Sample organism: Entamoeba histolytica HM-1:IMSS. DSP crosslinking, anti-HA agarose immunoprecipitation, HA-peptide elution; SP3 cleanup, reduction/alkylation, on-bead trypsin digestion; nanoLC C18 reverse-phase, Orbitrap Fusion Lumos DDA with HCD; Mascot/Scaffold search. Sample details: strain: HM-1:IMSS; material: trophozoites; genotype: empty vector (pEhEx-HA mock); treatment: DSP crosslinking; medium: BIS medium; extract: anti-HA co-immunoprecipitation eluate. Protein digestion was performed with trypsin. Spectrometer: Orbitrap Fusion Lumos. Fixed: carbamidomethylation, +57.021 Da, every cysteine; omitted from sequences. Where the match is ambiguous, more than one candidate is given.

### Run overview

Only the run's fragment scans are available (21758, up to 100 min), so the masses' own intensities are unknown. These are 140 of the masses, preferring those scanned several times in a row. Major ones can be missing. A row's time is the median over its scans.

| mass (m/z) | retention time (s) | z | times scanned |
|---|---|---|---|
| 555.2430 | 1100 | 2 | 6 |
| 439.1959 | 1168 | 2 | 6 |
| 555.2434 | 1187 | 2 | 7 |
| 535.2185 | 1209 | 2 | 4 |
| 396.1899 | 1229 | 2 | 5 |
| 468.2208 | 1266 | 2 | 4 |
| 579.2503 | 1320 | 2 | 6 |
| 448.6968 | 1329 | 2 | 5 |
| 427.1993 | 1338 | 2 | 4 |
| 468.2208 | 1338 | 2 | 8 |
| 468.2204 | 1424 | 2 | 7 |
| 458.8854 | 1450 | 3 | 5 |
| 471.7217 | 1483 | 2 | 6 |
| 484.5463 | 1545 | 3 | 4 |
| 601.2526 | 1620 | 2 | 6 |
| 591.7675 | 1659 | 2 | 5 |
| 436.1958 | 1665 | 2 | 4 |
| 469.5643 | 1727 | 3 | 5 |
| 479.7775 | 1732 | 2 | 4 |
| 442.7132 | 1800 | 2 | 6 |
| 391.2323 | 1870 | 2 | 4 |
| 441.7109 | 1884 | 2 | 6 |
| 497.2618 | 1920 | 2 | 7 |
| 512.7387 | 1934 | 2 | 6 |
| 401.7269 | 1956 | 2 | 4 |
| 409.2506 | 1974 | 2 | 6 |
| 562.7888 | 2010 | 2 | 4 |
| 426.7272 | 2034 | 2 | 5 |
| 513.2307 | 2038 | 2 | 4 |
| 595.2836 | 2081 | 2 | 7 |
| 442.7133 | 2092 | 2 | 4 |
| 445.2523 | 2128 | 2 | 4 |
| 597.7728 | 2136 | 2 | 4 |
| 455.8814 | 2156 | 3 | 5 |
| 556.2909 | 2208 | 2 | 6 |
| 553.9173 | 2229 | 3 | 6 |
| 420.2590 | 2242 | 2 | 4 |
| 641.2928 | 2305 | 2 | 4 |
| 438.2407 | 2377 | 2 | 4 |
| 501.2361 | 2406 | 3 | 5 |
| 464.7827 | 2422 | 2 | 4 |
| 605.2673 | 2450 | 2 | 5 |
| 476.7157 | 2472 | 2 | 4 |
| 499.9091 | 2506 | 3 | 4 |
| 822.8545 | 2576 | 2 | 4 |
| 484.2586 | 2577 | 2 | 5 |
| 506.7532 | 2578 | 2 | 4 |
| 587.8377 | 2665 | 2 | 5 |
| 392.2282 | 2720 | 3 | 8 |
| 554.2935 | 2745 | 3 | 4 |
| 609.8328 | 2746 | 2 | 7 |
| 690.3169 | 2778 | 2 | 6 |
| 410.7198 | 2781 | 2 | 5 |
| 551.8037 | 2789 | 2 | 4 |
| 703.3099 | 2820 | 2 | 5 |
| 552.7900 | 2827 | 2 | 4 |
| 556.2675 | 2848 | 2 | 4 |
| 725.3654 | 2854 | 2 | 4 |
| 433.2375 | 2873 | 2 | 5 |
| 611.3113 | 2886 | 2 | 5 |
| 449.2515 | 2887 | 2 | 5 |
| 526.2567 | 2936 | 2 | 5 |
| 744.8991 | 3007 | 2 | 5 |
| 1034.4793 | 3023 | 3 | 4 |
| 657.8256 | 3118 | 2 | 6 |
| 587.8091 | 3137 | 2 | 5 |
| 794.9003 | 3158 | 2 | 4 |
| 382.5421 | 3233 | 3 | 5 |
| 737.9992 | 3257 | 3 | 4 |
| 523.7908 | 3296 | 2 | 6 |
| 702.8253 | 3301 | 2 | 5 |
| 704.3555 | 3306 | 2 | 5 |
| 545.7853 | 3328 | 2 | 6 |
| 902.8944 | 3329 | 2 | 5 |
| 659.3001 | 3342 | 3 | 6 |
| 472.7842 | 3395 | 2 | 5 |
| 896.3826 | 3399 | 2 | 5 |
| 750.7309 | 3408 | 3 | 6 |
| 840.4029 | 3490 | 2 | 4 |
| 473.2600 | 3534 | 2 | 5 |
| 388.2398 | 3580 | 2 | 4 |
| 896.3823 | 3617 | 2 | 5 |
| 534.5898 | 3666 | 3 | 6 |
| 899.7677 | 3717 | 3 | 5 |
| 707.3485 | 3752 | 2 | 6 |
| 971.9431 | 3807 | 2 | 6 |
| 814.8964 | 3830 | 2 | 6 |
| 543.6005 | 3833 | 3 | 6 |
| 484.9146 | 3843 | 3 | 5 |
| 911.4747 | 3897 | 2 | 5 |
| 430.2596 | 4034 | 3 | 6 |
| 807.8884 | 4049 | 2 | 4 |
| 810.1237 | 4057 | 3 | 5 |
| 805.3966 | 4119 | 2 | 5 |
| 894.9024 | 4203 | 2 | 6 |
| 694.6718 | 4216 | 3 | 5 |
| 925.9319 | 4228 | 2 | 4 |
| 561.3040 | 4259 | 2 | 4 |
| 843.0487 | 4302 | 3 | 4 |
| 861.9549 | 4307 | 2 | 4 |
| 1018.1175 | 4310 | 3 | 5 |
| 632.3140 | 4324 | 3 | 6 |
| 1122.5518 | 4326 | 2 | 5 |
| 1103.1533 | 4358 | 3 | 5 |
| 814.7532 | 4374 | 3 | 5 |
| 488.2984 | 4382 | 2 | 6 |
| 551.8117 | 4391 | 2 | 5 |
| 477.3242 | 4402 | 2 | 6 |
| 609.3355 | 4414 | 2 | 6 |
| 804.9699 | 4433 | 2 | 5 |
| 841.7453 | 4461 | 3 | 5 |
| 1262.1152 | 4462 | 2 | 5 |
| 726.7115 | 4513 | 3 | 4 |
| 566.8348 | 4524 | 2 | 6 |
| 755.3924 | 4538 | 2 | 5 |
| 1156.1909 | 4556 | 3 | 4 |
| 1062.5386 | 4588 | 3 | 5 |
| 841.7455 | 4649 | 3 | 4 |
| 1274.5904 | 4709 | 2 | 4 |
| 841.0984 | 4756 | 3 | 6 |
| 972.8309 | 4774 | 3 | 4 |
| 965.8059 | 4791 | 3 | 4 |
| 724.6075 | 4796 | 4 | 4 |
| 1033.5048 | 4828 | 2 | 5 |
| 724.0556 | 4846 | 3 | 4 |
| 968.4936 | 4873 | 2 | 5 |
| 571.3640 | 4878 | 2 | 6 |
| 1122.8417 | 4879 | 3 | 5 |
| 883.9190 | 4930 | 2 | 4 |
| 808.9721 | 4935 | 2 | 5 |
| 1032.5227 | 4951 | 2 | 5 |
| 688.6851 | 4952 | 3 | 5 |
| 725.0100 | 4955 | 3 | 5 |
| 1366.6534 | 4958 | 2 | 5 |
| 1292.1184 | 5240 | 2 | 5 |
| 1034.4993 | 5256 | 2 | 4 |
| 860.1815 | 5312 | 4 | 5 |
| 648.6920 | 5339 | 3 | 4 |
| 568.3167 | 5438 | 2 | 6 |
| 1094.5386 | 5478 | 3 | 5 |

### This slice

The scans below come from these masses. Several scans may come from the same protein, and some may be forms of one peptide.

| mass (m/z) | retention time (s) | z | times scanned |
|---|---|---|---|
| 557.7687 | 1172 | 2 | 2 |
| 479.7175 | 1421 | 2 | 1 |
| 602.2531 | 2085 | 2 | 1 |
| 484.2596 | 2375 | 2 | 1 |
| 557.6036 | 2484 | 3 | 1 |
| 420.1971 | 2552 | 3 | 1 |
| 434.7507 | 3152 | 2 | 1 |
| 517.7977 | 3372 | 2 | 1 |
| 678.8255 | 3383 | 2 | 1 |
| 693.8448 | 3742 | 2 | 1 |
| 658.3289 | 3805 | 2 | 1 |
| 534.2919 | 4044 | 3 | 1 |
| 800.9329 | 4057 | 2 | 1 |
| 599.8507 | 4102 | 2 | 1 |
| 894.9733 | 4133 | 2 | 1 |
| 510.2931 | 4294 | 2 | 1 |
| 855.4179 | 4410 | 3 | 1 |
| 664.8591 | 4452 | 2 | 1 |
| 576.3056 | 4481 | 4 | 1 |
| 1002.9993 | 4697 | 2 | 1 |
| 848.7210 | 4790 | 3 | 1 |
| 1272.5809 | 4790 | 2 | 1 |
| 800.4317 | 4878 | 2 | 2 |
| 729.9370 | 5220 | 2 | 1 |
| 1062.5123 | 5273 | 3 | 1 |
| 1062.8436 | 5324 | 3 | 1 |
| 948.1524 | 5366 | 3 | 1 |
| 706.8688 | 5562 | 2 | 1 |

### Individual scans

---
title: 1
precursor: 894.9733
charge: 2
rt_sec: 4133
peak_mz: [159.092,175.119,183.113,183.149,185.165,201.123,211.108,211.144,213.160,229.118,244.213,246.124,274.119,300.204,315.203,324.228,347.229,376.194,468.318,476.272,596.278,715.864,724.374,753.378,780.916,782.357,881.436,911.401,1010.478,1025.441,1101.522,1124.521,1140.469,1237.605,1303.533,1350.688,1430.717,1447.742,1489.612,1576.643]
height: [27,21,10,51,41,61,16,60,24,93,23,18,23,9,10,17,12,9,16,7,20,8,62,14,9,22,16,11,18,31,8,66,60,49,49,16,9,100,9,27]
Ion assignments:
  347.229 y3 +SIK
  476.272 y4 +E
  753.378 y6 +NY
  881.436 y7 +Q
  1010.478 y8 +E
  1124.521 y9 +N
  1237.605 y10 +I
  1350.688 y11 +L
  1447.742 y12 +P
  724.374 y12++
  780.916 y13++ +I
  229.118 b2 +EV
  1430.717 y12-NH3
  715.864 y12-NH3++
  211.108 b2-H2O
  201.123 a2
  183.149 internal IP-CO
  211.144 internal IP
  324.228 internal IPL
Leading candidate: EVIPLINEQNYESIK
Est. probability: 99%
Next best: none found
Probably mixed in: LVSWYDNEWGYSNR (2+, m/z 894.90): y1 175.119, b2 213.160, y3 376.194, y5 596.278, y6 782.357, y7 911.401, y8 1025.441, y9 1140.469, y10 1303.533, y11 1489.612, y12 1576.643

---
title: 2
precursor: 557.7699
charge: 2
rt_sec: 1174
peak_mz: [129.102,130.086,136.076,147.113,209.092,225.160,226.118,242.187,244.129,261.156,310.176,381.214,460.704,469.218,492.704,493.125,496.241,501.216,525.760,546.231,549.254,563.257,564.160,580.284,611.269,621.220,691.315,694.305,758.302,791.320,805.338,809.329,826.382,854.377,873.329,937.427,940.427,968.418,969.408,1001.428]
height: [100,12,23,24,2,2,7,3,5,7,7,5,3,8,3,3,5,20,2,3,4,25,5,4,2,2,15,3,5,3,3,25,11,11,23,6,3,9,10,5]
Ion assignments:
  147.113 y1 +K
  261.156 y2 +N
  563.257 b5
  691.315 b6 +Q
  854.377 b7 +Y
  968.418 b8 +N
  129.102 y1-H2O
  130.086 y1-NH3
  244.129 y2-NH3
  546.231 b5-NH3
  826.382 a7
  940.427 a8
  549.254 parent-NH3++
  136.076 Imm-Y
Leading candidate: RAYGDQYNK
Est. probability: 99%
Next best: none found
Probably mixed in: IKDM[Oxidation]DDAYK (2+, m/z 557.76): b2 242.187, y2 310.176, y3 381.214, y4 496.241, y5 611.269, y6 758.302, b7 805.338, y7 873.329, y8 1001.428

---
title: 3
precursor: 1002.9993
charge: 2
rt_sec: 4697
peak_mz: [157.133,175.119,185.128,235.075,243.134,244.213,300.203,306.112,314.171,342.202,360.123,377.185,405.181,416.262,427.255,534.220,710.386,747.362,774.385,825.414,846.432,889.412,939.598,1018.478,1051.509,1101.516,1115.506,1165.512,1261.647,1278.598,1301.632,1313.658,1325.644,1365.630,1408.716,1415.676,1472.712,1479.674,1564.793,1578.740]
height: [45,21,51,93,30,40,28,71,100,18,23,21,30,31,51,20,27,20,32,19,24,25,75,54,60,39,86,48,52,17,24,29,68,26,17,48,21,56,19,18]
Ion assignments:
  175.119 y1 +R
  416.262 y4 +LGA
  747.362 y7 +ESD
  846.432 y8 +V
  1018.478 y10 +GD
  1165.512 y11 +M[Oxidation]
  1278.598 y12 +I
  1365.630 y13 +S
  1479.674 y14 +N
  1578.740 y15 +V
  185.128 b2 +AI
  314.171 b3 +E
  427.255 b4 +L
  1101.516 y11-CH4SO
  1301.632 y13-CH4SO
  1415.676 y14-CH4SO
  157.133 a2
  342.202 internal ELV
  405.181 internal SIM[Oxidation]G
Leading candidate: AIELVNSIM[Oxidation]GDVESDLGAR
Est. probability: 99%
Next best: none found

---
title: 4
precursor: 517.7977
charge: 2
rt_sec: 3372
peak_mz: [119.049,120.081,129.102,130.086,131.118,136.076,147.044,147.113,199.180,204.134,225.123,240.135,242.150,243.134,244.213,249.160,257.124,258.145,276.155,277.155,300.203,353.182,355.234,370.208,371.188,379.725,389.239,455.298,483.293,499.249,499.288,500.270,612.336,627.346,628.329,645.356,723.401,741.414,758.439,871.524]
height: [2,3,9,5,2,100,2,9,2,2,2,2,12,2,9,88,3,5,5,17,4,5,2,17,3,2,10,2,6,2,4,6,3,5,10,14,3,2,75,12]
Ion assignments:
  147.113 y1 +K
  276.155 y2 +E
  389.239 y3 +L
  645.356 y5 +QQ
  758.439 y6 +L
  379.725 y6++
  871.524 y7 +I
  277.155 b2 +YI
  129.102 y1-H2O
  130.086 y1-NH3
  258.145 y2-H2O
  499.288 y4-H2O
  500.270 y4-NH3
  627.346 y5-H2O
  628.329 y5-NH3
  741.414 y6-NH3
  249.160 a2
  225.123 internal LE-H2O
  242.150 internal LQ
  243.134 internal LE
  257.124 internal QQ
  355.234 internal ILQ
  370.208 internal LQQ
  483.293 internal ILQQ
  499.249 internal QQLE
  136.076 Imm-Y
Leading candidate: YILQQLEK
Est. probability: 99%
Next best: none found

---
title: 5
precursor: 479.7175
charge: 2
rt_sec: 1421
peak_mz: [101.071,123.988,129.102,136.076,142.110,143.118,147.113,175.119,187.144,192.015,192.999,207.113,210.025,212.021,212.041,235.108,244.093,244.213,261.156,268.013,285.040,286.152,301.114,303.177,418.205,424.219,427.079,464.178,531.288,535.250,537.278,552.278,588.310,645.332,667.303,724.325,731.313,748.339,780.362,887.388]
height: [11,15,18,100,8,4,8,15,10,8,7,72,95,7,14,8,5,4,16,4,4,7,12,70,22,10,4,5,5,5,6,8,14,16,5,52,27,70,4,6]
Ion assignments:
  147.113 y1 +K
  261.156 y2 +N
  424.219 y3 +Y
  552.278 y4 +Q
  667.303 y5 +D
  724.325 y6 +G
  887.388 y7 +Y
  235.108 b2 +AY
  129.102 y1-H2O
  535.250 y4-NH3
  207.113 a2
  301.114 internal GDQ
  464.178 internal YGDQ
  101.071 Imm-Q
  136.076 Imm-Y
Leading candidate: AYGDQYNK
Est. probability: 99%
Next best: none found

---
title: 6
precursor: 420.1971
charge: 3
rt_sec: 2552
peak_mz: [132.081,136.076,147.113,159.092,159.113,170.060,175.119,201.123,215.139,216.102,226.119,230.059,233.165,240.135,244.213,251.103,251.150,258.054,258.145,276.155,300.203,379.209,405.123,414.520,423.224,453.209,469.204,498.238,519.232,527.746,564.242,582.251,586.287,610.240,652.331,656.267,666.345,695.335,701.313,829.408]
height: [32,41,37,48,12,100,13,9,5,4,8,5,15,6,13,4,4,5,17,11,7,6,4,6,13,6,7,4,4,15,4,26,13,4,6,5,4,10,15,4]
Ion assignments:
  147.113 y1 +K
  276.155 y2 +E
  423.224 y3 +F
  586.287 y4 +Y
  701.313 y5 +D
  829.408 y6 +K
  258.145 y2-H2O
  527.746 y8-H2O++
  656.267 b5-NH3
  414.520 parent-NH3+++
  136.076 Imm-Y
  159.092 Imm-W
Leading candidate: WENKDYFEK
Est. probability: 99%
Next best: none found

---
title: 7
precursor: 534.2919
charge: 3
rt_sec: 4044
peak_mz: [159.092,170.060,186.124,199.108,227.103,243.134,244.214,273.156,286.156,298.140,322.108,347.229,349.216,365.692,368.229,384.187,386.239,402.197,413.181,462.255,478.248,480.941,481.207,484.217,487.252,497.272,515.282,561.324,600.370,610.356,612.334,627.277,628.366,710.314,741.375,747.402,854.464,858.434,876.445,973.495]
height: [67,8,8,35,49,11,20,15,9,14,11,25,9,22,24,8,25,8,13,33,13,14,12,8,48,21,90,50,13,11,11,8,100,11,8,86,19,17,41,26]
Ion assignments:
  347.229 y3 +TVK
  462.255 y4 +D
  561.324 y5 +V
  747.402 y6 +W
  876.445 y7 +E
  973.495 y8 +P
  487.252 y8++
  273.156 b3 +SGK
  386.239 b4 +L
  515.282 b5 +E
  628.366 b6 +I
  854.464 b8 +PE
  365.692 y6-NH3++
  858.434 y7-H2O
  478.248 y8-H2O++
  368.229 b4-H2O
  497.272 b5-H2O
  610.356 b6-H2O
  600.370 a6
  186.124 internal GK
  199.108 internal PE-CO
  227.103 internal PE
  243.134 internal LE
  286.156 internal WV
  413.181 internal PEW
  627.277 internal PEWVD
  159.092 Imm-W
Leading candidate: SGKLEIPEWVDTVK
Est. probability: 99%
Next best: none found

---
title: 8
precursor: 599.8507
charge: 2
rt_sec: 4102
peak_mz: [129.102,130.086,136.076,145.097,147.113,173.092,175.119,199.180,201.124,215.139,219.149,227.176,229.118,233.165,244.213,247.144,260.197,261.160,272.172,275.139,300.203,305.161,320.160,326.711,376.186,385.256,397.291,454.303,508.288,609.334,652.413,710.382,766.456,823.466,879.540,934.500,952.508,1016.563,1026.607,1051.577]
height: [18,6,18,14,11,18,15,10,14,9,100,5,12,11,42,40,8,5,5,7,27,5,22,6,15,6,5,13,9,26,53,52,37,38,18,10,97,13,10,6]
Ion assignments:
  175.119 y1 +R
  272.172 y2 +P
  385.256 y3 +L
  652.413 y6 +PGI
  326.711 y6++
  766.456 y7 +N
  879.540 y8 +I
  1026.607 y9 +F
  173.092 b2 +TA
  320.160 b3 +F
  145.097 a2
Leading candidate: TAFINPGILPR
Est. probability: 99%
Next best: none found
Probably mixed in: FVELTTSVFR (2+, m/z 599.83): b2 247.144, b3 376.186, y4 508.288, y5 609.334, y6 710.382, y7 823.466, y8 952.508, y9 1051.577

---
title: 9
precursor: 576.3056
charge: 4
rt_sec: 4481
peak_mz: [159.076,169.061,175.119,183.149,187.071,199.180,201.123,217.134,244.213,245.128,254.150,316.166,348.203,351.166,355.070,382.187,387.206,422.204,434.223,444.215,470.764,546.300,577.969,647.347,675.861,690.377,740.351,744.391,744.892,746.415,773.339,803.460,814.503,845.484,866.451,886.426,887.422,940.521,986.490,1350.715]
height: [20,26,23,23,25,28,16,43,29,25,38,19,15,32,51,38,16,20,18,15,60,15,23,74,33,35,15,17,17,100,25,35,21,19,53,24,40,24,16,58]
Ion assignments:
  175.119 y1 +R
  546.300 y4 +ENK
  647.347 y5 +T
  746.415 y6 +V
  845.484 y7 +V
  1350.715 y11
  675.861 y11++
  744.391 y12++ +H
  866.451 y14++ +PF
  577.969 y14+++
  187.071 b2 +EG
  169.061 b2-H2O
  159.076 a2
  382.187 internal PFH
  740.351 internal PFHPFN
  744.892 y12++ M+1
Leading candidate: EGISAIPFHPFNFVVTENKR
Est. probability: 90%
Next best: none found

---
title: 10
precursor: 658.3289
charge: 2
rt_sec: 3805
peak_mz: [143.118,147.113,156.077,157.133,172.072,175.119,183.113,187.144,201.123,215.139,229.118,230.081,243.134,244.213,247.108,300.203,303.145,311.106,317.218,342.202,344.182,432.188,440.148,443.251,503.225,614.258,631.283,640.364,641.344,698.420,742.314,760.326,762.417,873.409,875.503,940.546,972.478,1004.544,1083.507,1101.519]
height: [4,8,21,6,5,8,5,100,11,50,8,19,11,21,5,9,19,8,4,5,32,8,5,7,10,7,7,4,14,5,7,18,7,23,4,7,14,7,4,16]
Ion assignments:
  156.077 y1 +H
  303.145 y2 +F
  432.188 y3 +E
  503.225 y4 +A
  631.283 y5 +Q
  760.326 y6 +E
  873.409 y7 +I
  972.478 y8 +V
  1101.519 y9 +E
  215.139 b2 +TL
  344.182 b3 +E
  443.251 b4 +V
  614.258 y5-NH3
  742.314 y6-H2O
  1083.507 y9-H2O
  187.144 a2
  201.123 internal EV-CO
  229.118 internal EV
  243.134 internal LE
  342.202 internal LEV
Leading candidate: TLEVIEQAEFH
Est. probability: 99%
Next best: none found

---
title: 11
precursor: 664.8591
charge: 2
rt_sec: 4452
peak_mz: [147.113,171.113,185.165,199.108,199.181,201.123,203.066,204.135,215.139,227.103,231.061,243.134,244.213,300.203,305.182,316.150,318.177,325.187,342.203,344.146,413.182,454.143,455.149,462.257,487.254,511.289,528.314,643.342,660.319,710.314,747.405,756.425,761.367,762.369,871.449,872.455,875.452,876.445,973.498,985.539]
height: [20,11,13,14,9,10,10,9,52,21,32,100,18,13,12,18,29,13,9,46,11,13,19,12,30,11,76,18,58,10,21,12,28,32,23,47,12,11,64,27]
Against scan 7, the neutral mass is about 272.15 Da lighter. Shared peaks include that scan's y4, y6, y7, y8 and y8++. Shifted by that mass: scan 7's b5 to 243.134 (b2 here).
Ion assignments:
  147.113 y1 +K
  462.257 y4 +DTV
  747.405 y6 +WV
  876.445 y7 +E
  973.498 y8 +P
  487.254 y8++
  243.134 b2 +LE
  215.139 a2
  316.150 internal VDT
  413.182 internal PEW
Leading candidate: LEIPEWVDTVK
Est. probability: 99%
Next best: none found
Probably mixed in: DDLLDIDPLNGK (2+, m/z 664.34): y2 204.135, b2 231.061, y3 318.177, b3 344.146, y5 528.314, y6 643.342, y7 756.425, y8 871.449

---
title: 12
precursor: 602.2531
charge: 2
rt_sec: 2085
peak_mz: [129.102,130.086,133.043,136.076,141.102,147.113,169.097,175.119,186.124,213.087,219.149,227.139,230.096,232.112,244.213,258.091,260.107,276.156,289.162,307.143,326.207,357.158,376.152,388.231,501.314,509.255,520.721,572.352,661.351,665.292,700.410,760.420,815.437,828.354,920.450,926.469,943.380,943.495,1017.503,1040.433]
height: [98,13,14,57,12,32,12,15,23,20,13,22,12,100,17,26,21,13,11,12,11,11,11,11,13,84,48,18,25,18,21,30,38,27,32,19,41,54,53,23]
Ion assignments:
  147.113 y1 +K
  307.143 y2 +C
  665.292 y5 +TEQ
  828.354 y6 +Y
  943.380 y7 +D
  1040.433 y8 +P
  520.721 y8++
  376.152 b3 +YPD
  129.102 y1-H2O
  130.086 y1-NH3
  133.043 Imm-C(cam)
  136.076 Imm-Y
Leading candidate: YPDYTEQCK
Est. probability: 99%
Next best: none found

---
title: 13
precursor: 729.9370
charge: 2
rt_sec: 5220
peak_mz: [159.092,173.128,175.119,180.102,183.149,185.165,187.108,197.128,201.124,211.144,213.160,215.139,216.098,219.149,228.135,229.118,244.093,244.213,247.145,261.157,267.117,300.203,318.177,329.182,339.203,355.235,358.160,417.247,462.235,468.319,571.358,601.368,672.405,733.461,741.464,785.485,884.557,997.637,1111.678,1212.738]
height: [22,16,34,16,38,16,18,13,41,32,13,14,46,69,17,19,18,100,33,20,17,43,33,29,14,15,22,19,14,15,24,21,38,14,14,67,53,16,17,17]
Ion assignments:
  261.157 y2 +NK
  318.177 y3 +G
  417.247 y4 +V
  601.368 y6 +AL
  672.405 y7 +A
  785.485 y8 +I
  884.557 y9 +V
  997.637 y10 +L
  1111.678 y11 +N
  1212.738 y12 +T
  247.145 b2 +FV
  462.235 b4 +TN
  219.149 a2
  329.182 internal TNL
  355.235 internal VIAA
Leading candidate: FVTNLVIAALVGNK
Est. probability: 99%
Next best: none found

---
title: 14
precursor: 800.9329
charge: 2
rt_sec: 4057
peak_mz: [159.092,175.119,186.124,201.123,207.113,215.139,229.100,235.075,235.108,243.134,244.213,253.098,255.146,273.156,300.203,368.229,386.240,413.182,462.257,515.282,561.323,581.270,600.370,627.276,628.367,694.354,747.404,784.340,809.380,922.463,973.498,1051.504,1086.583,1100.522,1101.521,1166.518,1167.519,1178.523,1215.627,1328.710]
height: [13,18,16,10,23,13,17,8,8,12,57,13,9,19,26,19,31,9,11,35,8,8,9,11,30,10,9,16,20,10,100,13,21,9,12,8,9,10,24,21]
The same neutral mass as scan 7, at another charge and at about the same time. Shared peaks include scan 7's b3, b4, b5, b6, y4, y5, y6 and y8.
Ion assignments:
  462.257 y4
  561.323 y5 +V
  747.404 y6 +W
  973.498 y8 +PE
  1086.583 y9 +I
  1215.627 y10 +E
  1328.710 y11 +L
  273.156 b3 +SGK
  386.240 b4 +L
  515.282 b5 +E
  628.367 b6 +I
  255.146 b3-H2O
  368.229 b4-H2O
  600.370 a6
  186.124 internal GK
  201.123 internal TV
  215.139 internal LE-CO
  243.134 internal LE
  413.182 internal PEW
  627.276 internal PEWVD
  159.092 Imm-W
Leading candidate: SGKLEIPEWVDTVK
Est. probability: 99%
Next best: none found

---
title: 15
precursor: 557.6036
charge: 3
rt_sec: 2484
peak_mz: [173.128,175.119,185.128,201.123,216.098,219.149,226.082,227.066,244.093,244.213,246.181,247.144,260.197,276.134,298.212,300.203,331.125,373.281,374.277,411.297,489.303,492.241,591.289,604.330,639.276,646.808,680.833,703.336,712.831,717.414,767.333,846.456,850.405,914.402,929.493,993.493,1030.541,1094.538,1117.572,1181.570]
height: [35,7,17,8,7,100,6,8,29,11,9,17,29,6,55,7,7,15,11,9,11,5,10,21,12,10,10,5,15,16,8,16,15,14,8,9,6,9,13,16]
Ion assignments:
  246.181 y2 +VK
  374.277 y3 +K
  489.303 y4 +D
  604.330 y5 +D
  717.414 y6 +L
  846.456 y7 +E
  993.493 y8 +M[Oxidation]
  1094.538 y9 +T
  1181.570 y10 +S
  591.289 y10++
  712.831 y12++ +DQ
  247.144 b2 +FV
  929.493 y8-CH4SO
  1030.541 y9-CH4SO
  1117.572 y10-CH4SO
  646.808 y11-NH3++
  680.833 y12-CH4SO++
  219.149 a2
  216.098 internal QS
  244.093 internal DQ
  331.125 internal DQS
Leading candidate: FVDQSTM[Oxidation]ELDDKVK
Est. probability: 99%
Next best: none found
Probably mixed in: SIFQM[Oxidation]TSER (2+, m/z 557.76): y1 175.119, b2 201.123, y4 492.241, y5 639.276, y6 767.333, y7 914.402

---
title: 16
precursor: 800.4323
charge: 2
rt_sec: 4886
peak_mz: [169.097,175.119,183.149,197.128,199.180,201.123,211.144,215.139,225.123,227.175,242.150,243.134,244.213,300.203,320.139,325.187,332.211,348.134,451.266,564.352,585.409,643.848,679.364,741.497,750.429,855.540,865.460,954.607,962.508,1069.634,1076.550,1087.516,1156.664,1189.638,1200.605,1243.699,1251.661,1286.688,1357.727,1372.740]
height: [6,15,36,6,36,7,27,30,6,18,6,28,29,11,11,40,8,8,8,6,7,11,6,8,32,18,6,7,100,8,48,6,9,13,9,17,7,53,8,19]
Ion assignments:
  175.119 y1 +R
  451.266 y3 +YI
  564.352 y4 +I
  750.429 y5 +W
  865.460 y6 +D
  962.508 y7 +P
  1076.550 y8 +N
  1189.638 y9 +L
  1286.688 y10 +P
  643.848 y10++
  1357.727 y11 +A
  679.364 y11++
  243.134 b2 +EL
  225.123 b2-H2O
  215.139 a2
  169.097 internal AP
  183.149 internal PL-CO
  211.144 internal PL
  325.187 internal PLN
Leading candidate: ELAPLNPDWIYIR
Est. probability: 99%
Next best: none found

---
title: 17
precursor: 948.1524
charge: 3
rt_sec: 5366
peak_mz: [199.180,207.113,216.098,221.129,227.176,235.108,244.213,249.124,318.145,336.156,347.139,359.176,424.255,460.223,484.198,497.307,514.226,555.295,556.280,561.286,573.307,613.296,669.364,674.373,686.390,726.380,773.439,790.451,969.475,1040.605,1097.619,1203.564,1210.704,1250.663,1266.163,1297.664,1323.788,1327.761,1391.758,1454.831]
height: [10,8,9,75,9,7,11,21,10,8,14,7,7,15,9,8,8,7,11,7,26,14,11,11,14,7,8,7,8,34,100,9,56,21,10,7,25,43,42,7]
Ion assignments:
  790.451 y6
  1391.758 y11
  1297.664 y22++
  249.124 b2 +TF
  336.156 b3 +S
  1327.761 y11-CH4SO
  318.145 b3-H2O
  221.129 a2
Leading candidate: TFSFDQISSTTHVPIEYVEILIM[Oxidation]R
Est. probability: 60%
Next best: none found
Probably mixed in: LLTNMLIGPAVVLADEVK (2+, m/z 948.55): b2 227.176, y5 561.286, b5 573.307, y6 674.373, b6 686.390, y7 773.439, y10 1040.605, y11 1097.619, y12 1210.704, y13 1323.788, y14 1454.831

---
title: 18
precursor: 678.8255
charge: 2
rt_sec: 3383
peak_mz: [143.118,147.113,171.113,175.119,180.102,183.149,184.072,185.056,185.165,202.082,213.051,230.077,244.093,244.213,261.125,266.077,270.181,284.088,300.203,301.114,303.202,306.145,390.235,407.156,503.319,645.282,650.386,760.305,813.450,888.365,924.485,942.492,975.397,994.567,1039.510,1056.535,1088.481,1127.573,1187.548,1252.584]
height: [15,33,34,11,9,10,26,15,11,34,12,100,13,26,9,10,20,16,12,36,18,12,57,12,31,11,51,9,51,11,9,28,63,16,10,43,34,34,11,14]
Ion assignments:
  147.113 y1 +K
  303.202 y3 +GV
  390.235 y4 +S
  503.319 y5 +I
  650.386 y6 +F
  813.450 y7 +Y
  942.492 y8 +E
  1056.535 y9 +N
  1127.573 y10 +A
  230.077 b2 +ND
  301.114 b3 +A
  924.485 y8-H2O
  1039.510 y9-NH3
  213.051 b2-NH3
  284.088 b3-NH3
  202.082 a2
  244.093 internal NE
  407.156 internal NEY
Leading candidate: NDANEYFISGVK
Est. probability: 99%
Next best: none found

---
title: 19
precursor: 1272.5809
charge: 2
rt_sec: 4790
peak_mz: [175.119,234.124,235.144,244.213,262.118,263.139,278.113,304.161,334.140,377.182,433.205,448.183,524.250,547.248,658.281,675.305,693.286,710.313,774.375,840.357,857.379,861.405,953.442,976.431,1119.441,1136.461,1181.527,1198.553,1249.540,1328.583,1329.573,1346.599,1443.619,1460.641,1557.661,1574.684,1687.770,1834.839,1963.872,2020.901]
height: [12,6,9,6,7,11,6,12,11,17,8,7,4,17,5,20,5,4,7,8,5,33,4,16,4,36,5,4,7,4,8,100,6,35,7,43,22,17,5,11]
Ion assignments:
  175.119 y1 +R
  304.161 y2 +E
  433.205 y3 +E
  547.248 y4 +N
  675.305 y5 +Q
  774.375 y6 +V
  861.405 y7 +S
  976.431 y8 +D
  1136.461 y9 +C
  1249.540 y10 +I
  1346.599 y11 +P
  1460.641 y12 +N
  1574.684 y13 +N
  1687.770 y14 +L
  1834.839 y15 +F
  1963.872 y16 +E
  2020.901 y17 +G
  263.139 b2 +VY
  377.182 b3 +N
  524.250 b4 +F
  710.313 b6 +GE
  857.379 b7 +F
  1198.553 b10 +LNN
  658.281 y5-NH3
  1119.441 y9-NH3
  1328.583 y11-H2O
  1329.573 y11-NH3
  1443.619 y12-NH3
  1557.661 y13-NH3
  693.286 b6-NH3
  840.357 b7-NH3
  953.442 b8-NH3
  1181.527 b10-NH3
  235.144 a2
  234.124 internal NF-CO
  262.118 internal NF
  278.113 internal YN
  334.140 internal FGE
  448.183 internal NFGE
Leading candidate: VYNFGEFLNNPICDSVQNEER
Est. probability: 99%
Next best: none found

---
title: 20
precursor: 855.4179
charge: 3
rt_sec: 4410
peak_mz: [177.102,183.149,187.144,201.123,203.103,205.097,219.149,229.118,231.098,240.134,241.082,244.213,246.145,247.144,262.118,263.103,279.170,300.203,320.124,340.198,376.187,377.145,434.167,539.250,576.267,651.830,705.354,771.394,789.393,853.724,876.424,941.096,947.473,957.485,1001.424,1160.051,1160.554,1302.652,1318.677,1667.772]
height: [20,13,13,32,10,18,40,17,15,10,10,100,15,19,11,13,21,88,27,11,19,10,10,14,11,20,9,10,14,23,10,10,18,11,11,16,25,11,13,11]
Ion assignments:
  246.145 y2 +IN
  247.144 b2 +FV
  376.187 b3 +E
  539.250 b4 +Y
  789.393 b6 +IH
  876.424 b7 +S
  1318.677 b11
  947.473 b16++
  1160.051 b19++ +YFD
  229.118 y2-NH3
  957.485 b8-H2O
  219.149 a2
  340.198 internal NKP
  576.267 internal PISYD
  1160.554 b19++ M+1
Leading candidate: FVEYIHSVTNKPISYDYFDIN
Est. probability: 90%
Next best: none found

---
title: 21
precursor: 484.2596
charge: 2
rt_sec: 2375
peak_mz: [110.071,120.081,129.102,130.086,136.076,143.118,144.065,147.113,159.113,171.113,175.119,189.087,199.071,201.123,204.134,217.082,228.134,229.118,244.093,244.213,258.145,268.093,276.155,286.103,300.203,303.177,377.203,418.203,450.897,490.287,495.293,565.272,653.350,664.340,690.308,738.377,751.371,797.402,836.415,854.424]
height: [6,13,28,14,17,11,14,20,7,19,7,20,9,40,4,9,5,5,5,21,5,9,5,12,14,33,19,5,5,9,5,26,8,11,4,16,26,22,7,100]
Ion assignments:
  147.113 y1 +K
  276.155 y2 +E
  377.203 y3 +T
  490.287 y4 +L
  653.350 y5 +Y
  797.402 y7 +GS
  854.424 y8 +G
  171.113 b2 +IG
  228.134 b3 +G
  129.102 y1-H2O
  130.086 y1-NH3
  258.145 y2-H2O
  836.415 y8-H2O
  143.118 a2
  136.076 Imm-Y
Leading candidate: IGGSYLTEK
Est. probability: 99%
Next best: none found

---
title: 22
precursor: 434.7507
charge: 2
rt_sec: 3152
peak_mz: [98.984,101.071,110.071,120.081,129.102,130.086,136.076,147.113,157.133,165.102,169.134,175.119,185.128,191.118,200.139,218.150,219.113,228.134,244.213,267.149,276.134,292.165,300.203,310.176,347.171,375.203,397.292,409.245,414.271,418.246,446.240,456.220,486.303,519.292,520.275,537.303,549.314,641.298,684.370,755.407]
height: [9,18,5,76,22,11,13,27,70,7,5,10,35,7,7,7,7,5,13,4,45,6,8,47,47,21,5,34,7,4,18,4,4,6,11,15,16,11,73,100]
Ion assignments:
  147.113 y1 +K
  310.176 y2 +Y
  409.245 y3 +V
  537.303 y4 +Q
  684.370 y5 +F
  755.407 y6 +A
  185.128 b2 +IA
  129.102 y1-H2O
  130.086 y1-NH3
  292.165 y2-H2O
  519.292 y4-H2O
  520.275 y4-NH3
  157.133 a2
  191.118 internal AF-CO
  200.139 internal QV-CO
  219.113 internal AF
  228.134 internal QV
  276.134 internal FQ
  347.171 internal AFQ
  375.203 internal FQV
  446.240 internal AFQV
  101.071 Imm-Q
  120.081 Imm-F
  136.076 Imm-Y
Leading candidate: IAFQVYK
Est. probability: 99%
Next best: none found

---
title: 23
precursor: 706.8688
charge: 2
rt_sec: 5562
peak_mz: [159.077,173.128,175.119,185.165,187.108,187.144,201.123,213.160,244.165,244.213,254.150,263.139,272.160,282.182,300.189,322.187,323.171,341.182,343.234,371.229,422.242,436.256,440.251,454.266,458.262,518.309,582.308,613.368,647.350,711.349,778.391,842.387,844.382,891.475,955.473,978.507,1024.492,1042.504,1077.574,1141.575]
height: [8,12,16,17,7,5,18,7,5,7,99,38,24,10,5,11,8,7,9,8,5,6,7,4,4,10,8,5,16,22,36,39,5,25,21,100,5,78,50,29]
Ion assignments:
  175.119 y1 +R
  322.187 y2 +F
  582.308 y4 +M[Oxidation]I
  711.349 y5 +E
  842.387 y6 +M
  955.473 y7 +L
  1042.504 y8 +S
  1141.575 y9 +V
  159.077 b2 +AS
  272.160 b3 +I
  371.229 b4 +V
  458.262 b5 +S
  518.309 y4-CH4SO
  647.350 y5-CH4SO
  778.391 y6-CH4SO
  891.475 y7-CH4SO
  978.507 y8-CH4SO
  1024.492 y8-H2O
  1077.574 y9-CH4SO
  254.150 b3-H2O
  440.251 b5-H2O
  244.165 a3
  343.234 a4
  173.128 internal SI-CO
  185.165 internal IV-CO
  187.108 internal VS
  201.123 internal SI
  213.160 internal IV
  282.182 internal SIV-H2O
  300.189 internal SIV
Leading candidate: ASIVSLMEM[Oxidation]IFR
Est. probability: 99%
Next best: none found

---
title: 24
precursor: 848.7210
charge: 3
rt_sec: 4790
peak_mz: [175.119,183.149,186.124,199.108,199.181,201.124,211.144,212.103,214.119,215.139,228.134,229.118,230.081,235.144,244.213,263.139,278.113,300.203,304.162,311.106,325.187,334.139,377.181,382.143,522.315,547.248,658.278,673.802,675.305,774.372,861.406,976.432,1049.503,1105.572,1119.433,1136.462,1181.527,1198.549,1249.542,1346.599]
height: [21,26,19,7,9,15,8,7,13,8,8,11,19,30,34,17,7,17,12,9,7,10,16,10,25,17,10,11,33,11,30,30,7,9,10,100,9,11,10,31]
Same neutral mass as scan 19, at another charge and at about the same time. The peaks in common include that scan's y4, y5, y6, y7, y8, y9, y10 and y11.
Ion assignments:
  175.119 y1 +R
  304.162 y2 +E
  547.248 y4 +NE
  675.305 y5 +Q
  774.372 y6 +V
  861.406 y7 +S
  976.432 y8 +D
  1136.462 y9 +C
  1249.542 y10 +I
  1346.599 y11 +P
  673.802 y11++
  263.139 b2 +VY
  377.181 b3 +N
  1198.549 b10
  658.278 y5-NH3
  1119.433 y9-NH3
  1181.527 b10-NH3
  235.144 a2
  183.149 internal PI-CO
  211.144 internal PI
  212.103 internal NP
  228.134 internal LN
  278.113 internal YN
  325.187 internal NPI
  334.139 internal FGE
Leading candidate: VYNFGEFLNNPICDSVQNEER
Est. probability: 99%
Next best: none found

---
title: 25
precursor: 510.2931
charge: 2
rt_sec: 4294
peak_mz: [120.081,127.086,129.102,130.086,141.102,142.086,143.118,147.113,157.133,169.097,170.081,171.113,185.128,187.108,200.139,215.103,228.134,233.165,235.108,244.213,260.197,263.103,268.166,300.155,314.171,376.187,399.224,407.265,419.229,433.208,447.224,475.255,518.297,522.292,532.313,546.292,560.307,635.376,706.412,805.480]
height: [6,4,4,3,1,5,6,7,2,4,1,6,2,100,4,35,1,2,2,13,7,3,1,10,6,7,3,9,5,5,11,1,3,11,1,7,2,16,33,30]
Ion assignments:
  147.113 y1 +K
  260.197 y2 +I
  407.265 y3 +F
  522.292 y4 +D
  635.376 y5 +I
  706.412 y6 +A
  805.480 y7 +V
  215.103 b2 +DV
  314.171 b3 +V
  129.102 y1-H2O
  130.086 y1-NH3
  187.108 a2
  143.118 internal VA-CO
  157.133 internal AI-CO
  171.113 internal VA
  185.128 internal AI
  235.108 internal DF-CO
  263.103 internal DF
  300.155 internal AID
  376.187 internal IDF
  399.224 internal VAID
  447.224 internal AIDF
  120.081 Imm-F
Leading candidate: DVVAIDFIK
Est. probability: 99%
Next best: none found

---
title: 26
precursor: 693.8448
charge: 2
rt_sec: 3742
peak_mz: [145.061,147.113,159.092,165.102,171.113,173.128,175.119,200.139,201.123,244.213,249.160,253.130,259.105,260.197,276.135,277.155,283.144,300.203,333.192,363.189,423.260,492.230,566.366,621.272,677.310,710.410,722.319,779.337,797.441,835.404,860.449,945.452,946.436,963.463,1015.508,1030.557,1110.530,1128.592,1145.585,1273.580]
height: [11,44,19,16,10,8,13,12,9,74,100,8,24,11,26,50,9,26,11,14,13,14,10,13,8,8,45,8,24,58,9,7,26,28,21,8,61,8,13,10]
Ion assignments:
  147.113 y1 +K
  363.189 y3 +SE
  492.230 y4 +E
  621.272 y5 +E
  722.319 y6 +T
  835.404 y7 +L
  963.463 y8 +Q
  1110.530 y9 +F
  277.155 b2 +LY
  945.452 y8-H2O
  946.436 y8-NH3
  249.160 a2
  276.135 internal FQ
Leading candidate: LYFQLTEESEK
Est. probability: 99%
Next best: none found

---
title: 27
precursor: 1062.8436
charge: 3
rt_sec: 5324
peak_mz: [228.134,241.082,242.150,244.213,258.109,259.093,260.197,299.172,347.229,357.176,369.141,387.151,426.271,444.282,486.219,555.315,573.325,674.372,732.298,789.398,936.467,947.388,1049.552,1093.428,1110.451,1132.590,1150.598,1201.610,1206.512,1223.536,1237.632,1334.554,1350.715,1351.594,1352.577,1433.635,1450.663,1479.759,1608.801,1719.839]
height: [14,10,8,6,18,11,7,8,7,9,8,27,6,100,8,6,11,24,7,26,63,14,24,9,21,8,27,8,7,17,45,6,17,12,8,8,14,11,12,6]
Ion assignments:
  260.197 y2 +LK
  347.229 y3 +S
  444.282 y4 +P
  573.325 y5 +E
  674.372 y6 +T
  789.398 y7 +D
  936.467 y8 +F
  1049.552 y9 +L
  1150.598 y10 +T
  1237.632 y11 +S
  1350.715 y12 +L
  1479.759 y13 +E
  1608.801 y14 +E
  299.172 b3 +AIN
  732.298 b7
  947.388 b9 +SQ
  1110.451 b10 +Y
  1223.536 b11 +L
  1351.594 b12 +Q
  1450.663 b13 +V
  426.271 y4-H2O
  555.315 y5-H2O
  1132.590 y10-H2O
  1719.839 y15-NH3
  1093.428 b10-NH3
  1206.512 b11-NH3
  1433.635 b13-NH3
  228.134 internal IN
  241.082 internal EE-H2O
  242.150 internal LQ
  258.109 internal QE
  259.093 internal EE
  357.176 internal VQE
  369.141 internal QEE-H2O
  387.151 internal QEE
  486.219 internal VQEE
Leading candidate: AINN[Deamidated]GNM[Oxidation]SQYLQVQEELSTLFDTEPSLK
Est. probability: 80%
Next best: AINNGN[Deamidated]M[Oxidation]SQYLQVQEELSTLFDTEPSLK, 15%
Localization is not certain.

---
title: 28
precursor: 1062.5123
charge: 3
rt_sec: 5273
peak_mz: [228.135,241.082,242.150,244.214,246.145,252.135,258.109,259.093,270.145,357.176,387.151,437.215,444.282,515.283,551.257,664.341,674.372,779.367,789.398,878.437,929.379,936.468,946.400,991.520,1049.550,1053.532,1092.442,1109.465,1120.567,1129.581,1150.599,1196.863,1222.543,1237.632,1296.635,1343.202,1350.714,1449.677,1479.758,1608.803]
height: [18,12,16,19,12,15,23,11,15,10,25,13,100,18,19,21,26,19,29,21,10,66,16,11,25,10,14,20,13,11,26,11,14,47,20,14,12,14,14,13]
Ion assignments:
  444.282 y4
  674.372 y6 +TE
  789.398 y7 +D
  936.468 y8 +F
  1049.550 y9 +L
  1150.599 y10 +T
  1237.632 y11 +S
  1350.714 y12 +L
  1479.758 y13 +E
  1608.803 y14 +E
  1120.567 y19++
  946.400 b9
  1109.465 b10 +Y
  1222.543 b11 +L
  1449.677 b13 +QV
  929.379 b9-NH3
  1092.442 b10-NH3
  228.135 internal IN
  241.082 internal EE-H2O
  242.150 internal LQ
  258.109 internal QE
  259.093 internal EE
  357.176 internal VQE
  387.151 internal QEE
Leading candidate: AINNGNM[Oxidation]SQYLQVQEELSTLFDTEPSLK
Est. probability: 99%
Next best: none found

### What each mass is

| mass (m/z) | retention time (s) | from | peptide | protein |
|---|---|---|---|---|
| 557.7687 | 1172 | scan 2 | RAYGDQYNK | RPS19 |
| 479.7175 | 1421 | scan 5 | AYGDQYNK | RPS19 |
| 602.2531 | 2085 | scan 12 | YPDYTEQCK | Proteasome regulatory subunit, putative (C4LVM7) |
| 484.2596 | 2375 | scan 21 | IGGSYLTEK | Isopentenyl phosphate kinase (C4LUR5) |
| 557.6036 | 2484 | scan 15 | FVDQSTM[Oxidation]ELDDKVK | Proteasome regulatory subunit, putative (C4LVM7) |
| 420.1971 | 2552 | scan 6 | WENKDYFEK | ABM domain-containing protein (C4M0P9) |
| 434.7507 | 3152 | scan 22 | IAFQVYK | RPS19 |
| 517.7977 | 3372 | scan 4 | YILQQLEK | RPS19 |
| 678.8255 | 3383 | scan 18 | NDANEYFISGVK | Proteasome regulatory subunit, putative (C4LVM7) |
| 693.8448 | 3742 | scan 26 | LYFQLTEESEK | Proteasome regulatory subunit, putative (C4LVM7) |
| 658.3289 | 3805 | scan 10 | TLEVIEQAEFH | Proteasome regulatory subunit, putative (C4LVM7) |
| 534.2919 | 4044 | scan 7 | SGKLEIPEWVDTVK | RPS19 |
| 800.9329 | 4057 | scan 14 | SGKLEIPEWVDTVK | RPS19 |
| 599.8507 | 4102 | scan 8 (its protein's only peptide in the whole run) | TAFINPGILPR | Palmitoyltransferase (C4LWQ2) (rests on one peptide) |
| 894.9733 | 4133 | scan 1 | EVIPLINEQNYESIK | Isopentenyl phosphate kinase (C4LUR5) |
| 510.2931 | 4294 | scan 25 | DVVAIDFIK | RPS19 |
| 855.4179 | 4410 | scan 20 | FVEYIHSVTNKPISYDYFDIN | ABM domain-containing protein (C4M0P9) |
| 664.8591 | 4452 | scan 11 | LEIPEWVDTVK | RPS19 |
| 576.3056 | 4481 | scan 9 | EGISAIPFHPFNFVVTENKR | Isopentenyl phosphate kinase (C4LUR5) |
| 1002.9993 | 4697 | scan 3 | AIELVNSIM[Oxidation]GDVESDLGAR | Proteasome regulatory subunit, putative (C4LVM7) |
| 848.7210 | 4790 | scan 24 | VYNFGEFLNNPICDSVQNEER | Proteasome regulatory subunit, putative (C4LVM7) |
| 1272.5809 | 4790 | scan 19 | VYNFGEFLNNPICDSVQNEER | Proteasome regulatory subunit, putative (C4LVM7) |
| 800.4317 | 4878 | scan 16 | ELAPLNPDWIYIR | RPS19 |
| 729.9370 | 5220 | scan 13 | FVTNLVIAALVGNK | Proteasome regulatory subunit, putative (C4LVM7) |
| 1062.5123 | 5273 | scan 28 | AINNGNM[Oxidation]SQYLQVQEELSTLFDTEPSLK | Proteasome regulatory subunit, putative (C4LVM7) |
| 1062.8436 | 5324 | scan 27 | AINN[Deamidated]GNM[Oxidation]SQYLQVQEELSTLFDTEPSLK (site uncertain) | Proteasome regulatory subunit, putative (C4LVM7) |
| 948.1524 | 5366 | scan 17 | TFSFDQISSTTHVPIEYVEILIM[Oxidation]R (uncertain) | Proteasome regulatory subunit, putative (C4LVM7), if the peptide is right |
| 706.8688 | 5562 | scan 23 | ASIVSLMEM[Oxidation]IFR | Proteasome regulatory subunit, putative (C4LVM7) |

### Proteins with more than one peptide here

- Scans 1, 9 and 21: 3 peptides of Isopentenyl phosphate kinase (EHI_178490, C4LUR5). These scans cover residues 12-20, 100-119 and 187-201 of its 259 residues.
- Scans 2, 4, 5, 7, 11, 14, 16, 22 and 25: 8 peptides of Small ribosomal subunit protein eS19 (RPS19, O15631). These scans cover residues 9-17, 26-39, 45-57, 78-86, 103-110 and 134-140 of its 155 residues.
- Scans 3, 10, 12, 13, 15, 18, 19, 23, 24, 26, 27 and 28: 10 peptides of Proteasome regulatory subunit, putative (EHI_103850, C4LVM7). These scans cover residues 13-21, 31-41, 91-109, 166-177, 181-229, 239-266, 276-287 and 367-377 of its 377 residues. Scan 17 may belong here too.
- Scans 6 and 20: 2 peptides of ABM domain-containing protein (EHI_009840, C4M0P9). These scans cover residues 55-63 and 73-93 of its 93 residues.